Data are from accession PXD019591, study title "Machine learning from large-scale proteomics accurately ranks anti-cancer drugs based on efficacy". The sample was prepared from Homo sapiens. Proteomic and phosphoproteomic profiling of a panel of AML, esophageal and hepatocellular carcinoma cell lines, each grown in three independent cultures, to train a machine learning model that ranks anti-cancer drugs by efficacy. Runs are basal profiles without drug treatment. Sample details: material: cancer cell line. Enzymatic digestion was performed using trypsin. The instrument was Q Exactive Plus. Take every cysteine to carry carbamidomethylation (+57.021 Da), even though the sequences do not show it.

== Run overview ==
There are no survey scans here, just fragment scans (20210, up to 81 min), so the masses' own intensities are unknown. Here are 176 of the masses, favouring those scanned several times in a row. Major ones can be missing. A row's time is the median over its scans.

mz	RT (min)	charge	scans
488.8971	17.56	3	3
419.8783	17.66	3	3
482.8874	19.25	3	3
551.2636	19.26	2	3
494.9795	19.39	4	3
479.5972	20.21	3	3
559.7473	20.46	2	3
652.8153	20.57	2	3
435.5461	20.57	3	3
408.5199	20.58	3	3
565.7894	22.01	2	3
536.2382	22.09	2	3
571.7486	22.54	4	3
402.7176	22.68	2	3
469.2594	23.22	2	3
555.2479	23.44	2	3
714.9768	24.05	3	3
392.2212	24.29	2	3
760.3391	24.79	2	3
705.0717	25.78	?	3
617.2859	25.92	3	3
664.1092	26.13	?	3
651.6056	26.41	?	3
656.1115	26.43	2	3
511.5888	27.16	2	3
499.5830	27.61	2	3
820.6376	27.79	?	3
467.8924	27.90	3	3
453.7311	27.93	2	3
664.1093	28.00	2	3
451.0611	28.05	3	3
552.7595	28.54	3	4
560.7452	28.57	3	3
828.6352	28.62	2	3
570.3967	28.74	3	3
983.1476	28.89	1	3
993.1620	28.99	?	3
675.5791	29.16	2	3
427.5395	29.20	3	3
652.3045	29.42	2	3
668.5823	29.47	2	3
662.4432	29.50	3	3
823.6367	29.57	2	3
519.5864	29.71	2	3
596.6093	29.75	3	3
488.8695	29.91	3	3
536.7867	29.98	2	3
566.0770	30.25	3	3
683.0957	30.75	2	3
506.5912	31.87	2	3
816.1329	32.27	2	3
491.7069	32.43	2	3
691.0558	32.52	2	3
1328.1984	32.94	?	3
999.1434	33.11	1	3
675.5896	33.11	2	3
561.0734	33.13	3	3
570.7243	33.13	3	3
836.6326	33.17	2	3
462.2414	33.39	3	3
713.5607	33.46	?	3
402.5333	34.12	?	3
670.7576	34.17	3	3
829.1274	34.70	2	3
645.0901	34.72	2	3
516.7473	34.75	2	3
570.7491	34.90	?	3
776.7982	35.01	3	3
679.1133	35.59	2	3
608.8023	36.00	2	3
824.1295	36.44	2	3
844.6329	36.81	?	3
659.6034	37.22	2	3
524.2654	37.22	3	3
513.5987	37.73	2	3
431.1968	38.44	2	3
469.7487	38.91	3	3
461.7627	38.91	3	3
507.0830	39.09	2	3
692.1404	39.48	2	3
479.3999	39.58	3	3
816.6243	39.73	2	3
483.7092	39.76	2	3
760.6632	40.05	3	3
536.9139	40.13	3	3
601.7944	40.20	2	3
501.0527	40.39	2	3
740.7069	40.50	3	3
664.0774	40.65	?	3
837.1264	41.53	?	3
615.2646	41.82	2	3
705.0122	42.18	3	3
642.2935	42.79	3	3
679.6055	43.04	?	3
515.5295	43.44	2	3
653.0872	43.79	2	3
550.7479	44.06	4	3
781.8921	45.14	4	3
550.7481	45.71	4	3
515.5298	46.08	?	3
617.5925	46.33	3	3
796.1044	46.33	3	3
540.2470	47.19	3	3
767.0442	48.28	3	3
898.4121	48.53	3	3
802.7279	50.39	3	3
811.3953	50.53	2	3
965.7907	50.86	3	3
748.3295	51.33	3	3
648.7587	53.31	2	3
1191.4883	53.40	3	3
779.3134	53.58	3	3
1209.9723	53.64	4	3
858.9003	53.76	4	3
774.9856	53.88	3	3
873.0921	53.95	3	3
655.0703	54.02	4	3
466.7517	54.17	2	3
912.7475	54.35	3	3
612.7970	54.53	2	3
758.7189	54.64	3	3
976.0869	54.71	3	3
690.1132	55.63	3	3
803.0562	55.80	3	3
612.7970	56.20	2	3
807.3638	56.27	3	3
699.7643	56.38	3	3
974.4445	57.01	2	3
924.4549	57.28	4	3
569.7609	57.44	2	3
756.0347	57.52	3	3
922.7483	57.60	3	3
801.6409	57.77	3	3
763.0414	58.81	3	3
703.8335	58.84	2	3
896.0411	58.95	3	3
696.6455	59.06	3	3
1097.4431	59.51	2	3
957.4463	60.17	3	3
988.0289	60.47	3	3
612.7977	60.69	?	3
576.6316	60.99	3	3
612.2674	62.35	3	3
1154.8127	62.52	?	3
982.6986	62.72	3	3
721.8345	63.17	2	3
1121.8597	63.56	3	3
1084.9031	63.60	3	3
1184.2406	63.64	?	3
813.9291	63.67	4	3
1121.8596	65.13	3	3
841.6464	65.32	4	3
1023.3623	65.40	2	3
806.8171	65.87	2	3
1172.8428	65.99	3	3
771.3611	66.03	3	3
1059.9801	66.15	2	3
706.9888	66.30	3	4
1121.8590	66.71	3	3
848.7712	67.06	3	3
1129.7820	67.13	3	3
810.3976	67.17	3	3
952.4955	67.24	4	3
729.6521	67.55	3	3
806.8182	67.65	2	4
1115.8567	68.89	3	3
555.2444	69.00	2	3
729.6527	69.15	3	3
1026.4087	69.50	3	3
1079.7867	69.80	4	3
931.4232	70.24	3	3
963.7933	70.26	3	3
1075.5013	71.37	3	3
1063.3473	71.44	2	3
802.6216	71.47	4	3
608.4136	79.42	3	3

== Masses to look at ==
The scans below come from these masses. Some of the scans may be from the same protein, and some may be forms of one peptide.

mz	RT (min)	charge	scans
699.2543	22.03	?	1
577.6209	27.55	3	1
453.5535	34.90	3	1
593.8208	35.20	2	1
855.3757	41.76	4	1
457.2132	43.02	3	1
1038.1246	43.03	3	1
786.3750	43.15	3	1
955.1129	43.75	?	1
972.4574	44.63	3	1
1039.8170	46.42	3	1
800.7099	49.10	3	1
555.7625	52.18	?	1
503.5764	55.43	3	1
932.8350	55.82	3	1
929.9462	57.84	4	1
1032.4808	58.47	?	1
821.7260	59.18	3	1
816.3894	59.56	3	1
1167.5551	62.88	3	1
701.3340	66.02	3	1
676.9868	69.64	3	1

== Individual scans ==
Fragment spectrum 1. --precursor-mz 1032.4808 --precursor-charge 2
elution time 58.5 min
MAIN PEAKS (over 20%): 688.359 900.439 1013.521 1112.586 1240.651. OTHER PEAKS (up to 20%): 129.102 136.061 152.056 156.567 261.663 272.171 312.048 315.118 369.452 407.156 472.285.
Putative peptide: EES[Phospho]PSTLQVLPDSESLPR, 60%; else EESPS[Phospho]TLQVLPDSESLPR, 20%; else EESPST[Phospho]LQVLPDSESLPR, 5%
The doubt is over which residue is modified.
Protein: Melanoma-associated antigen 10 (MAGEA10, P43363)
Peak labels, taking the likeliest candidate: 272.171 [y2]; 472.285 [y4]; 688.359 [y6]; 900.439 [y8]; 1013.521 [y9]; 1112.586 [y10]; 1240.651 [y11]

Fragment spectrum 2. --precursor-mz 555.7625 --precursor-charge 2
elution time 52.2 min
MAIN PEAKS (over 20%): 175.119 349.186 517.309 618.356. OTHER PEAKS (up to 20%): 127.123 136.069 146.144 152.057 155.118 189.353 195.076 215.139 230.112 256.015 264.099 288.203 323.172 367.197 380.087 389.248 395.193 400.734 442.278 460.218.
Putative peptide: [Gln->pyro-Glu]-QTS[Phospho]ITQTIR, 50%; else [Gln->pyro-Glu]-QT[Phospho]SITQTIR, 50%
The doubt is over which residue is modified.
Protein: Inactive rhomboid protein 1 (RHBDF1, Q96CC6)
Peak labels, taking the likeliest candidate: 175.119 [y1]; 288.203 [y2]; 389.248 [y3]; 517.309 [y4]; 618.356 [y5]; 380.087 [b3]; 400.734 [y7-H3PO4^2]; 195.076 [b2-H2O]; 395.193 [b4-H3PO4]; 215.139 [internal IT]; 230.112 [internal TQ]

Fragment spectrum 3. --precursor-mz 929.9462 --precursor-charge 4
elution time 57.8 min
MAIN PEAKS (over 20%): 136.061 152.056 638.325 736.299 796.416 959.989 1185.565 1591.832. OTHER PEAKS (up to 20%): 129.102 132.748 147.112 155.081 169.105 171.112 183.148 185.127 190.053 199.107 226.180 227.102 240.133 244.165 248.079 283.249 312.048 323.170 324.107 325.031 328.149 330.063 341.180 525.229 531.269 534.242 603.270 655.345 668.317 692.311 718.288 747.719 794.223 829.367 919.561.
Putative peptide: RS[Phospho]PLSDPPSQDPTPAATPETPPVISAVVHATDEEK, 90%
Protein: Transforming acidic coiled-coil-containing protein 2 (TACC2, O95359)
Peak labels: 147.112 [y1]; 692.311 [y6]; 829.367 [y7]; 1185.565 [y11]; 1591.832 [y15]; 796.416 [y15^2]; 959.989 [y18^2]; 324.107 [b2]; 534.242 [b4]; 736.299 [b6]; 129.102 [y1-H2O]; 603.270 [b5-H2O]; 638.325 [b6-H3PO4]; 718.288 [b6-H2O]; 171.112 [internal AV]; 199.107 [internal PT]; 227.102 [internal PE]; 240.133 [internal PAA]; 328.149 [internal TPE]; 341.180 [internal TPAA]; 525.229 [internal PPSQD]

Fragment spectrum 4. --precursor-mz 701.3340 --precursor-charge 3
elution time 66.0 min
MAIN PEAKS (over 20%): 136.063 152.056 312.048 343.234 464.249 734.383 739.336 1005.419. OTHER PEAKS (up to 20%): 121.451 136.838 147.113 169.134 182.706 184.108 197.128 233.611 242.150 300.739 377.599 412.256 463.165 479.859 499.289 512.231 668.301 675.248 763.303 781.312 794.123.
Putative peptide: QMGYTEAIEVIQAASS[Phospho]PVK, 85%
Protein: Nuclear factor NF-kappa-B p105 subunit (NFKB1, P19838)
Peak labels: 147.113 [y1]; 343.234 [y3]; 668.301 [y6]; 739.336 [y7]; 781.312 [b7]; 412.256 [y4-H3PO4]; 499.289 [y5-H3PO4]; 463.165 [b4-NH3]; 763.303 [b7-H2O]

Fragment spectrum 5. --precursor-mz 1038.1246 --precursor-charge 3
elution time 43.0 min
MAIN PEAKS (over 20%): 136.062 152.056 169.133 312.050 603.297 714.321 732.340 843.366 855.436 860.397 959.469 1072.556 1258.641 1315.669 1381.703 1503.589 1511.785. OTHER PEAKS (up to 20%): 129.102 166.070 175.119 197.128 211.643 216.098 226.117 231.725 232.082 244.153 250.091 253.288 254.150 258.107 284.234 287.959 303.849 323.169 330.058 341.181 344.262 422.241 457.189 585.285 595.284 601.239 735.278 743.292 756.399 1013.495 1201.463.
Putative peptide: SQSSERGN[Deamidated]DQES[Phospho]SQPVGSVIVQEPTEEK, 50%; else SQSSERGNDQES[Phospho]SQ[Deamidated]PVGSVIVQEPTEEK, 20%; else SQSSERGNDQ[Deamidated]ES[Phospho]SQPVGSVIVQEPTEEK, 15%
Protein: P antigen family member 2 (PAGE2, Q7Z2X7) (or a close relative)
Peak labels, taking the likeliest candidate: 603.297 [y5]; 860.397 [y7]; 959.469 [y8]; 1072.556 [y9]; 1258.641 [y11]; 1315.669 [y12]; 1511.785 [y14]; 756.399 [y14^2]; 216.098 [b2]; 732.340 [b7]; 129.102 [y1-H2O]; 585.285 [y5-H2O]; 843.366 [y7-NH3]; 855.436 [y16-NH3^2]; 714.321 [b7-H2O]; 1201.463 [b11-H2O]; 601.239 [b11-H2O^2]; 1503.589 [b14-H3PO4]; 169.133 [internal PV-CO]; 197.128 [internal PV]; 226.117 [internal QP]; 254.150 [internal PVG]; 258.107 [internal QE]; 341.181 [internal PVGS]; 457.189 [internal EPTE]

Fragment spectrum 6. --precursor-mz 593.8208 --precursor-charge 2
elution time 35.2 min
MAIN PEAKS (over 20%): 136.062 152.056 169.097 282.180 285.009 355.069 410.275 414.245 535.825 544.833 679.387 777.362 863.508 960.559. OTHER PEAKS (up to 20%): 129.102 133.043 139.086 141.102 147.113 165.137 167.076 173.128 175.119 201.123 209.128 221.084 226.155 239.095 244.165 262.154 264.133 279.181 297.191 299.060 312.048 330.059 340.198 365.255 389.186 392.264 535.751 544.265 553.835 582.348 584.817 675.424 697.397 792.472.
Putative peptide: KPALPVS[Phospho]PAAR, 99%
Protein: Kanadaptin (SLC4A1AP, Q9BWU0)
Peak labels: 175.119 [y1]; 414.245 [y4]; 777.362 [y7]; 389.186 [y7^2]; 226.155 [b2]; 297.191 [b3]; 410.275 [b4]; 679.387 [y7-H3PO4]; 340.198 [y7-H3PO4^2]; 792.472 [y8-H3PO4]; 863.508 [y9-H3PO4]; 960.559 [y10-H3PO4]; 209.128 [b2-NH3]; 279.181 [b3-H2O]; 392.264 [b4-H2O]; 675.424 [b7-H3PO4]; 544.833 [precursor-H3PO4^2]; 584.817 [precursor-H2O^2]; 141.102 [internal PA-CO]; 169.097 [internal PA]; 282.180 [internal PAL]

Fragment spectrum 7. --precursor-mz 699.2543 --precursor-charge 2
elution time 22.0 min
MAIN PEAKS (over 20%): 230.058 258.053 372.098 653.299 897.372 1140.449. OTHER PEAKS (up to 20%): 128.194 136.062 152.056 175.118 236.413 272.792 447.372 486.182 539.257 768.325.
Putative peptide: YQCT[Phospho]FEGCPR, 40%; else Y[Phospho]QCTFEGCPR, 20%
The doubt is over which residue is modified.
Protein: Metal regulatory transcription factor 1 (MTF1, Q14872), if the peptide is right
Peak labels, taking the likeliest candidate: 175.118 [y1]

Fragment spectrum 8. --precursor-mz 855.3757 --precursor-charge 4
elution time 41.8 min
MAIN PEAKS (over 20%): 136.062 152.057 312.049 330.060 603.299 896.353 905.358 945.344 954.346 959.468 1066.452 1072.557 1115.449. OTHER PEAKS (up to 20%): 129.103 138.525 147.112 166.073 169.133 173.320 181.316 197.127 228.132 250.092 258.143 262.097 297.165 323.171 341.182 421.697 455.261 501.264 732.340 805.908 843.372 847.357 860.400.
Putative peptide: ARS[Phospho]QSSERGNDQES[Phospho]SQPVGSVIVQEPTEEK, 20%; else ARSQS[Phospho]SERGNDQES[Phospho]SQPVGSVIVQEPTEEK, 10%; else ARS[Phospho]QS[Phospho]SERGNDQESSQPVGSVIVQEPTEEK, 10%; else ARSQSS[Phospho]ERGNDQES[Phospho]SQPVGSVIVQEPTEEK, 10%
The doubt is over which residue is modified.
Protein: P antigen family member 2 (PAGE2, Q7Z2X7), if the peptide is right
Peak labels, taking the likeliest candidate: 147.112 [y1]; 603.299 [y5]; 732.340 [y6]; 860.400 [y7]; 959.468 [y8]; 1072.557 [y9]; 954.346 [b16^2]; 129.103 [y1-H2O]; 258.143 [y2-H2O]; 843.372 [y7-NH3]; 421.697 [y7-H2O^2]; 297.165 [b3-H3PO4]; 905.358 [b16-H3PO4^2]; 945.344 [b16-H2O^2]; 169.133 [internal PV-CO]; 197.127 [internal PV]; 228.132 [internal VQ]; 341.182 [internal PVGS]

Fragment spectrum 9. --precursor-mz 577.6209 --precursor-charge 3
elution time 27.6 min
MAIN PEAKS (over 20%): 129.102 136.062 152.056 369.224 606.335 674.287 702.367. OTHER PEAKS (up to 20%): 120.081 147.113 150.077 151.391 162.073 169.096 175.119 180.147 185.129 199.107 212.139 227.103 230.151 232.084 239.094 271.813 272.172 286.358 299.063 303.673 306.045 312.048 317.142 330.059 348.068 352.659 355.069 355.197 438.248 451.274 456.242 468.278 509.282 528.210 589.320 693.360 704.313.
Putative peptide: KTPEKLDNTPAS[Phospho]PPR, 99%
Protein: Transforming acidic coiled-coil-containing protein 2 (TACC2, O95359)
Peak labels: 175.119 [y1]; 272.172 [y2]; 369.224 [y3]; 704.313 [y6]; 352.659 [y6^2]; 230.151 [b2]; 456.242 [b4]; 438.248 [y4-H3PO4]; 509.282 [y5-H3PO4]; 606.335 [y6-H3PO4]; 303.673 [y6-H3PO4^2]; 702.367 [y13-H3PO4^2]; 212.139 [b2-H2O]; 589.320 [b11-H2O^2]; 169.096 [internal PA]; 199.107 [internal TP]; 227.103 [internal PE]; 355.197 [internal PEK]; 468.278 [internal PEKL]

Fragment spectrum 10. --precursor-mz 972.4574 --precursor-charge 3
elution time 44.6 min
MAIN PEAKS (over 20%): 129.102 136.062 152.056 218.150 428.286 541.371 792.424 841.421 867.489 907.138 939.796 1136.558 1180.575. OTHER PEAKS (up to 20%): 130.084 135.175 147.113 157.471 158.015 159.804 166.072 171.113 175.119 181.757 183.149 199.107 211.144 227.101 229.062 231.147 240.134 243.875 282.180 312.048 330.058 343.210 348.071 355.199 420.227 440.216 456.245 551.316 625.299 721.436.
Putative peptide: TPEKLDNTPAS[Phospho]PPRS[Phospho]PAEPNDIPIAK, 55%; else TPEKLDNT[Phospho]PASPPRS[Phospho]PAEPNDIPIAK, 30%
The doubt is over which residue is modified.
Protein: Transforming acidic coiled-coil-containing protein 2 (TACC2, O95359)
Peak labels, taking the likeliest candidate: 147.113 [y1]; 218.150 [y2]; 428.286 [y4]; 541.371 [y5]; 867.489 [y8]; 841.421 [y15^2]; 199.107 [b2]; 456.245 [b4]; 129.102 [y1-H2O]; 130.084 [y1-NH3]; 792.424 [y15-H3PO4^2]; 551.316 [b5-H2O]; 1136.558 [b11-H3PO4]; 171.113 [a2]; 939.796 [precursor-H3PO4^3]; 183.149 [internal IP-CO]; 211.144 [internal IP]; 227.101 [internal PE]; 282.180 [internal PIA]; 355.199 [internal PEK]; 440.216 [internal PNDI]

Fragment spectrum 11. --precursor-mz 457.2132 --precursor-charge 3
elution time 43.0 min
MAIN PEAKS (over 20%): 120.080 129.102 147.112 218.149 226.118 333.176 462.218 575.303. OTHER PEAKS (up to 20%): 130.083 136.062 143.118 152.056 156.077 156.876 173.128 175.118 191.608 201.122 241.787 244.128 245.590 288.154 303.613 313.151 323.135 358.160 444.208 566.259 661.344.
Putative peptide: DKS[Phospho]PSSLLEDAK, 80%; else DKSPS[Phospho]SLLEDAK, 10%; else DKSPSS[Phospho]LLEDAK, 10%
The doubt is over which residue is modified.
Protein: Tyrosine-protein kinase ABL2 (ABL2, P42684)
Peak labels, taking the likeliest candidate: 147.112 [y1]; 218.149 [y2]; 333.176 [y3]; 462.218 [y4]; 575.303 [y5]; 288.154 [y5^2]; 244.128 [b2]; 129.102 [y1-H2O]; 201.122 [y2-NH3]; 444.208 [y4-H2O]; 226.118 [b2-H2O]; 313.151 [b3-H3PO4]; 245.590 [b4-H2O^2]; 358.160 [internal LED]

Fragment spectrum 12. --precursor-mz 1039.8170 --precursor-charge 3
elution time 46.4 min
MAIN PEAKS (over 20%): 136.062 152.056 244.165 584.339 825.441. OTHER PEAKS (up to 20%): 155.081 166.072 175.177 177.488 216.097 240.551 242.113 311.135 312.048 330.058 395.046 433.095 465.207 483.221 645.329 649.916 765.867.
Putative peptide: TNLTSQSSTTNLPGSPGSPGS[Phospho]PGSPGSPGSVPK, 20%; else TNLTSQSSTTNLPGSPGSPGSPGS[Phospho]PGSPGSVPK, 15%; else TNLTSQSSTTNLPGSPGS[Phospho]PGSPGSPGSPGSVPK, 10%; else TNLTSQSSTTNLPGS[Phospho]PGSPGSPGSPGSPGSVPK, 5%
The doubt is over which residue is modified.
Protein: Serine/threonine-protein phosphatase 4 regulatory subunit 3A (PPP4R3A, Q6IN85), if the peptide is right
Peak labels, taking the likeliest candidate: 244.165 [y2]; 584.339 [y6]; 825.441 [y9]; 216.097 [b2]; 242.113 [internal PGS]; 483.221 [internal PGSPGS]

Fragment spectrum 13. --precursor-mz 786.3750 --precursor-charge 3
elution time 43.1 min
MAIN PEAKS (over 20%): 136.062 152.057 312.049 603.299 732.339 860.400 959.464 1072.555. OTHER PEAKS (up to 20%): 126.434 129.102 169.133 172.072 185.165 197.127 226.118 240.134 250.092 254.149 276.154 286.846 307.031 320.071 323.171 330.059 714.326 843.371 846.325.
Putative peptide: GNDQESSQPVGSVIVQEPTEEK, 90%
Protein: P antigen family member 2 (PAGE2, Q7Z2X7) (or a close relative)
Peak labels: 276.154 [y2]; 603.299 [y5]; 732.339 [y6]; 860.400 [y7]; 959.464 [y8]; 1072.555 [y9]; 172.072 [b2]; 846.325 [b8]; 129.102 [y1-H2O]; 714.326 [y6-H2O]; 843.371 [y7-NH3]; 169.133 [internal PV-CO]; 197.127 [internal PV]; 226.118 [internal QP]; 254.149 [internal PVG]

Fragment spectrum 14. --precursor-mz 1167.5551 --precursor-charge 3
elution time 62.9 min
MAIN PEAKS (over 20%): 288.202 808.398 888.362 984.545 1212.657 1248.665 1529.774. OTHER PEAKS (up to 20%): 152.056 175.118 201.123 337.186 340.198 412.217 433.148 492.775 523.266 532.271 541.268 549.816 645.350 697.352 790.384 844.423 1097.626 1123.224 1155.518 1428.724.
Putative peptide: EVSSRPST[Phospho]PGLSVVS[Phospho]GISATSEDIPNKIEDLR, 10%; else EVSSRPST[Phospho]PGLS[Phospho]VVSGISATSEDIPNKIEDLR, 10%; else EVSSRPS[Phospho]T[Phospho]PGLSVVSGISATSEDIPNKIEDLR, 10%; else EVS[Phospho]SRPST[Phospho]PGLSVVSGISATSEDIPNKIEDLR, 5%
The doubt is over which residue is modified.
Protein: GTPase-activating protein and VPS9 domain-containing protein 1 (GAPVD1, Q14C86), if the peptide is right
Peak labels, taking the likeliest candidate: 175.118 [y1]; 288.202 [y2]; 532.271 [y4]; 645.350 [y5]; 984.545 [y8]; 492.775 [y8^2]; 1097.626 [y9]; 1212.657 [y10]; 1428.724 [y12]; 1529.774 [y13]; 844.423 [y15^2]; 541.268 [b5-H2O]; 201.123 [a2]; 340.198 [internal PNK]; 697.352 [internal PNKIED]

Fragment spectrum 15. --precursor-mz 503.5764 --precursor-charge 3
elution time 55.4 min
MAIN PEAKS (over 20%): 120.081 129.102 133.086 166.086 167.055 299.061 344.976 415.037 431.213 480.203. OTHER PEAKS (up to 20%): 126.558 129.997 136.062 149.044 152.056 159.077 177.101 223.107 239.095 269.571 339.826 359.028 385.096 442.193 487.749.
Putative peptide: KS[Phospho]PSAGDVHILTGF, 75%; else KSPS[Phospho]AGDVHILTGF, 15%
The doubt is over which residue is modified.
Protein: Phosphatidylinositide phosphatase SAC2 (INPP5F, Q9Y2H2)
Peak labels, taking the likeliest candidate: 166.086 [y1]; 223.107 [y2]; 480.203 [b9^2]; 431.213 [b9-H3PO4^2]; 487.749 [b10-H3PO4^2]; 120.081 [imm(F)]

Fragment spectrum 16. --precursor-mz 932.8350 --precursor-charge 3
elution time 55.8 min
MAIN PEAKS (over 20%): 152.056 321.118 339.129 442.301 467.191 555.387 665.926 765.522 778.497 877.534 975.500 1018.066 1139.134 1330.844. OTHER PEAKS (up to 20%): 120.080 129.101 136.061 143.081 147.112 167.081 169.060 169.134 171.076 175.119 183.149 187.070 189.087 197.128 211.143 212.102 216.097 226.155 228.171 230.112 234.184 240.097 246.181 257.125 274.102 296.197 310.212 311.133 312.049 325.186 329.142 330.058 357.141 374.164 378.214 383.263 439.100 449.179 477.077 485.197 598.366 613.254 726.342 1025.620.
Putative peptide: EGSTQQLQTTS[Phospho]PKPLVQQPILPVVK, 60%; else EGSTQQLQTT[Phospho]SPKPLVQQPILPVVK, 10%; else EGSTQQLQT[Phospho]TSPKPLVQQPILPVVK, 10%
The doubt is over which residue is modified.
Protein: Isoform 3 of RNA-binding protein 26 (RBM26, Q5T8P6-3)
Peak labels, taking the likeliest candidate: 147.112 [y1]; 246.181 [y2]; 442.301 [y4]; 555.387 [y5]; 765.522 [y7]; 383.263 [y7^2]; 1330.844 [y12]; 665.926 [y12^2]; 778.497 [y14^2]; 187.070 [b2]; 274.102 [b3]; 129.101 [y1-H2O]; 228.171 [y2-H2O]; 1018.066 [y18-H2O^2]; 1139.134 [y20-NH3^2]; 169.060 [b2-H2O]; 357.141 [b4-H2O]; 485.197 [b5-H2O]; 613.254 [b6-H2O]; 726.342 [b7-H2O]; 169.134 [internal PV-CO]; 171.076 [internal ST-H2O]; 183.149 [internal PL-CO]; 189.087 [internal ST]; 197.128 [internal PV]; 211.143 [internal PL]; 212.102 [internal TQ-H2O]; 226.155 [internal PK]; 230.112 [internal TQ]; 257.125 [internal QQ]; 296.197 [internal PVV]; 310.212 [internal PLV]; 374.164 [internal GSTQ]

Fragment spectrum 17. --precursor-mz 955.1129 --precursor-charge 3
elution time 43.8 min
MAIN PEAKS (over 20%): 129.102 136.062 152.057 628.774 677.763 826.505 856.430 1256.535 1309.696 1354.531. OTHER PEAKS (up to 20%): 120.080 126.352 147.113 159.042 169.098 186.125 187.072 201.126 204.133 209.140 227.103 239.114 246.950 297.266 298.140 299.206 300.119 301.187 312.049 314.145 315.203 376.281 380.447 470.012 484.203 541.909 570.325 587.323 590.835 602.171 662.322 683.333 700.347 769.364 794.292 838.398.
Putative peptide: KTLPLTTAPEAGEVTPSDSGGQEDS[Phospho]PAK, 55%
Protein: Transforming acidic coiled-coil-containing protein 2 (TACC2, O95359), if the peptide is right
Peak labels: 147.113 [y1]; 315.203 [y3]; 1354.531 [y13]; 677.763 [y13^2]; 826.505 [b8]; 590.835 [b12^2]; 1309.696 [b13]; 129.102 [y1-H2O]; 201.126 [y2-NH3]; 1256.535 [y13-H3PO4]; 628.774 [y13-H3PO4^2]; 169.098 [internal AP]; 187.072 [internal GE]; 227.103 [internal PE]; 298.140 [internal APE]; 300.119 [internal PSD]; 484.203 [internal PEAGE]

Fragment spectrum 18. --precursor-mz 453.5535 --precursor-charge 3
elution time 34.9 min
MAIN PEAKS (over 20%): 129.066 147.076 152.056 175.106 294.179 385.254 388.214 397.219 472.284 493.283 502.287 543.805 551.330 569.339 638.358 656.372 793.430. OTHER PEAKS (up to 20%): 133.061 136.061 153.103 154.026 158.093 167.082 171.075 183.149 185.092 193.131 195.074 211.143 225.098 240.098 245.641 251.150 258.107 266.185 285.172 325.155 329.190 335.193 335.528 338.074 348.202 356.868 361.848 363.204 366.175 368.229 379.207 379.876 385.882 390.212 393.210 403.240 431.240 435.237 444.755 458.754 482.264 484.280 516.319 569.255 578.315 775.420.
Putative peptide: SST[Phospho]PLHSPSPIR, 90%
Protein: BAG family molecular chaperone regulator 3 (BAG3, O95817)
Peak labels: 385.254 [y3]; 193.131 [y3^2]; 472.284 [y4]; 569.339 [y5]; 285.172 [y5^2]; 656.372 [y6]; 793.430 [y7]; 397.219 [y7^2]; 502.287 [y9^2]; 335.193 [y9^3]; 158.093 [y1-NH3]; 368.229 [y3-NH3]; 551.330 [y5-H2O]; 638.358 [y6-H2O]; 775.420 [y7-H2O]; 388.214 [y7-H2O^2]; 444.755 [y8-H2O^2]; 493.283 [y9-H2O^2]; 543.805 [y10-H3PO4^2]; 258.107 [b3-H3PO4]; 338.074 [b3-H2O]; 147.076 [a2]; 167.082 [internal SP-H2O]; 183.149 [internal PL-CO]; 185.092 [internal SP]; 211.143 [internal PL]; 225.098 [internal HS]; 251.150 [internal LH]; 348.202 [internal PLH]

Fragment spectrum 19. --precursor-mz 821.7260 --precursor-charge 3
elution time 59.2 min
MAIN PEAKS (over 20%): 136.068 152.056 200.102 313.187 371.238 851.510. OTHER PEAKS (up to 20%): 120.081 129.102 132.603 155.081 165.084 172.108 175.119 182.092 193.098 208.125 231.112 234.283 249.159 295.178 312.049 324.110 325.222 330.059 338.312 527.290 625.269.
Putative peptide: QALYLMFDTSQESPVKSS[Phospho]PVR, 70%; else QALYLMFDTSQESPVKS[Phospho]SPVR, 20%
The doubt is over which residue is modified.
Protein: Transforming acidic coiled-coil-containing protein 2 (TACC2, O95359)
Peak labels, taking the likeliest candidate: 175.119 [y1]; 371.238 [y3]; 625.269 [y5]; 200.102 [b2]; 313.187 [b3]; 527.290 [y5-H3PO4]; 851.510 [y8-H3PO4]; 182.092 [b2-H2O]; 295.178 [b3-H2O]; 172.108 [a2]; 325.222 [internal PVK]; 120.081 [imm(F)]

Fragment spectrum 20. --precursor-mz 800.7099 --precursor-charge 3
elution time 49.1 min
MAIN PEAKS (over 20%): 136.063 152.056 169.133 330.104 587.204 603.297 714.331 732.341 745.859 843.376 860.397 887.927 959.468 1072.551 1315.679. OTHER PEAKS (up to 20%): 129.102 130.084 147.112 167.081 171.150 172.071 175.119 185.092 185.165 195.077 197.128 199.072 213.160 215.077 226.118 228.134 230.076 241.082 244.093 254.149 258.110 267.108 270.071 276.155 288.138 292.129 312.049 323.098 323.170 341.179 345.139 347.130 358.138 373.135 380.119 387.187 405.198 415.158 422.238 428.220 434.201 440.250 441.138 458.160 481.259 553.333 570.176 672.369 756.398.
Compared with scan 13, this peptide measures about 43.00 Da heavier. Recurring here: that scan's y2, y5, y6, y7, y8 and y9. Shifted by that mass: that scan's b2 to 215.077.
Putative peptide: [Carbamyl]-GNDQESSQPVGSVIVQEPTEEK, 85%
Protein: P antigen family member 2 (PAGE2, Q7Z2X7) (or a close relative)
Peak labels: 147.112 [y1]; 276.155 [y2]; 405.198 [y3]; 603.297 [y5]; 732.341 [y6]; 860.397 [y7]; 959.468 [y8]; 1072.551 [y9]; 1315.679 [y12]; 756.398 [y14^2]; 215.077 [b2]; 330.104 [b3]; 458.160 [b4]; 587.204 [b5]; 129.102 [y1-H2O]; 130.084 [y1-NH3]; 387.187 [y3-H2O]; 714.331 [y6-H2O]; 843.376 [y7-NH3]; 441.138 [b4-NH3]; 570.176 [b5-NH3]; 169.133 [internal PV-CO]; 185.165 [internal VI-CO]; 197.128 [internal PV]; 213.160 [internal VI]; 226.118 [internal QP]; 228.134 [internal VQ]; 230.076 [internal ND]; 244.093 [internal DQ]; 254.149 [internal PVG]; 258.110 [internal QE]; 341.179 [internal PVGS]; 345.139 [internal QES]; 358.138 [internal NDQ]; 373.135 [internal DQE]; 440.250 [internal PVGSV]; 553.333 [internal PVGSVI]

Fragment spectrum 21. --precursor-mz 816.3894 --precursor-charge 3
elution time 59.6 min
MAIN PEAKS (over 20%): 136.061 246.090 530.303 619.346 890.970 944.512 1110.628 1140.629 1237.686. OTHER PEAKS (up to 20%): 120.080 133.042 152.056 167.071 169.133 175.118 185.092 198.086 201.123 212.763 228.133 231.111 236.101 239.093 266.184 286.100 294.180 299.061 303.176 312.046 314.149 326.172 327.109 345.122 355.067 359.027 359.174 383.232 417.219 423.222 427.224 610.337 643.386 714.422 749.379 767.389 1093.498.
Putative peptide: LSES[Phospho]PASLPSCPPVETALINQR at M+1, 55%; else LSESPAS[Phospho]LPSCPPVETALINQR at M+1, 30%
The doubt is over which residue is modified.
Protein: Isoform 2 of Autophagy-related protein 2 homolog A (ATG2A, Q2TAZ0-3) (or a close relative)
Peak labels, taking the likeliest candidate: 175.118 [y1]; 303.176 [y2]; 417.219 [y3]; 530.303 [y4]; 643.386 [y5]; 714.422 [y6]; 944.512 [y8]; 1140.629 [y10]; 1237.686 [y11]; 619.346 [y11^2]; 201.123 [b2]; 610.337 [y11-H2O^2]; 767.389 [b8-H3PO4]; 185.092 [internal PS]; 228.133 [internal IN]; 294.180 [internal PPV]; 326.172 [internal PVE]; 327.109 [internal PSC-H2O]; 345.122 [internal PSC]; 423.222 [internal PPVE]; 133.042 [imm(C(cam))]

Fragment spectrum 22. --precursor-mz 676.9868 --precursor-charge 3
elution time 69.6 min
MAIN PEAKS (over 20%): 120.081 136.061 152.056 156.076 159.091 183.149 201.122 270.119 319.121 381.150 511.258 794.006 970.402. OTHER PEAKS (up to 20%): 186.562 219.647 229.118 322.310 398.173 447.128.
Putative peptide: EVFSQPICWEELLQNH, 90%
Protein: Striatin-interacting protein 2 (STRIP2, Q9ULQ0)
Peak labels: 156.076 [y1]; 270.119 [y2]; 398.173 [y3]; 511.258 [y4]; 229.118 [b2]; 381.150 [y3-NH3]; 201.122 [a2]; 120.081 [imm(F)]; 159.091 [imm(W)]

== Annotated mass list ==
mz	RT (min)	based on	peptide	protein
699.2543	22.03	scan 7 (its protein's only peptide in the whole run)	YQCT[Phospho]FEGCPR (only a guess)	MTF1, if the peptide is right (rests on one peptide)
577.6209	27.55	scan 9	KTPEKLDNTPAS[Phospho]PPR	TACC2
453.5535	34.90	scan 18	SST[Phospho]PLHSPSPIR	BAG3
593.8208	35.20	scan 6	KPALPVS[Phospho]PAAR	SLC4A1AP
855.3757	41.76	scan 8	ARS[Phospho]QSSERGNDQES[Phospho]SQPVGSVIVQEPTEEK (only a guess)	PAGE2, if the peptide is right
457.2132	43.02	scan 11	DKS[Phospho]PSSLLEDAK (site uncertain)	ABL2
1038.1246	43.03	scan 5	SQSSERGN[Deamidated]DQES[Phospho]SQPVGSVIVQEPTEEK (uncertain)	PAGE2 (or a close relative)
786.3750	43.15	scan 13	GNDQESSQPVGSVIVQEPTEEK	PAGE2 (or a close relative)
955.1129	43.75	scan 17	KTLPLTTAPEAGEVTPSDSGGQEDS[Phospho]PAK (uncertain)	TACC2, if the peptide is right
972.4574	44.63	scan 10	TPEKLDNTPAS[Phospho]PPRS[Phospho]PAEPNDIPIAK (site uncertain)	TACC2
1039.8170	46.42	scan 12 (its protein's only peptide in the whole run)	TNLTSQSSTTNLPGSPGSPGS[Phospho]PGSPGSPGSVPK (only a guess)	PPP4R3A, if the peptide is right (rests on one peptide)
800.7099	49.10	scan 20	[Carbamyl]-GNDQESSQPVGSVIVQEPTEEK	PAGE2 (or a close relative)
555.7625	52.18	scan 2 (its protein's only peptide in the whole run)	[Gln->pyro-Glu]-QTS[Phospho]ITQTIR (site uncertain)	RHBDF1 (rests on one peptide)
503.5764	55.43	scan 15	KS[Phospho]PSAGDVHILTGF (site uncertain)	INPP5F
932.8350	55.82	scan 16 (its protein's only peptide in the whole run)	EGSTQQLQTTS[Phospho]PKPLVQQPILPVVK (site uncertain)	RBM26 (rests on one peptide)
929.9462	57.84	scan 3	RS[Phospho]PLSDPPSQDPTPAATPETPPVISAVVHATDEEK	TACC2
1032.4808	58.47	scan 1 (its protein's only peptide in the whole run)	EES[Phospho]PSTLQVLPDSESLPR (site uncertain)	MAGEA10 (rests on one peptide)
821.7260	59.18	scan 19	QALYLMFDTSQESPVKSS[Phospho]PVR (site uncertain)	TACC2
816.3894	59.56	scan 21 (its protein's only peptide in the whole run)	LSES[Phospho]PASLPSCPPVETALINQR at M+1 (site uncertain)	ATG2A (or a close relative) (rests on one peptide)
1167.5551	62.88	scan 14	EVSSRPST[Phospho]PGLSVVS[Phospho]GISATSEDIPNKIEDLR (only a guess)	GAPVD1, if the peptide is right
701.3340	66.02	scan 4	QMGYTEAIEVIQAASS[Phospho]PVK	NFKB1
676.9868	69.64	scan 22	EVFSQPICWEELLQNH	STRIP2

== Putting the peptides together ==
- Scans 3, 9, 10 and 19: 4 peptides of Transforming acidic coiled-coil-containing protein 2 (TACC2, O95359). These scans cover residues 2306-2332, 2439-2473 and 2545-2565 of its 2948 residues. Scan 17 may belong here too.
- Scans 5, 13 and 20: 2 peptides of P antigen family member 2 (PAGE2, Q7Z2X7). These scans cover residues 9-36 of its 111 residues. Each could also come from a close relative. Scan 8 may belong here too.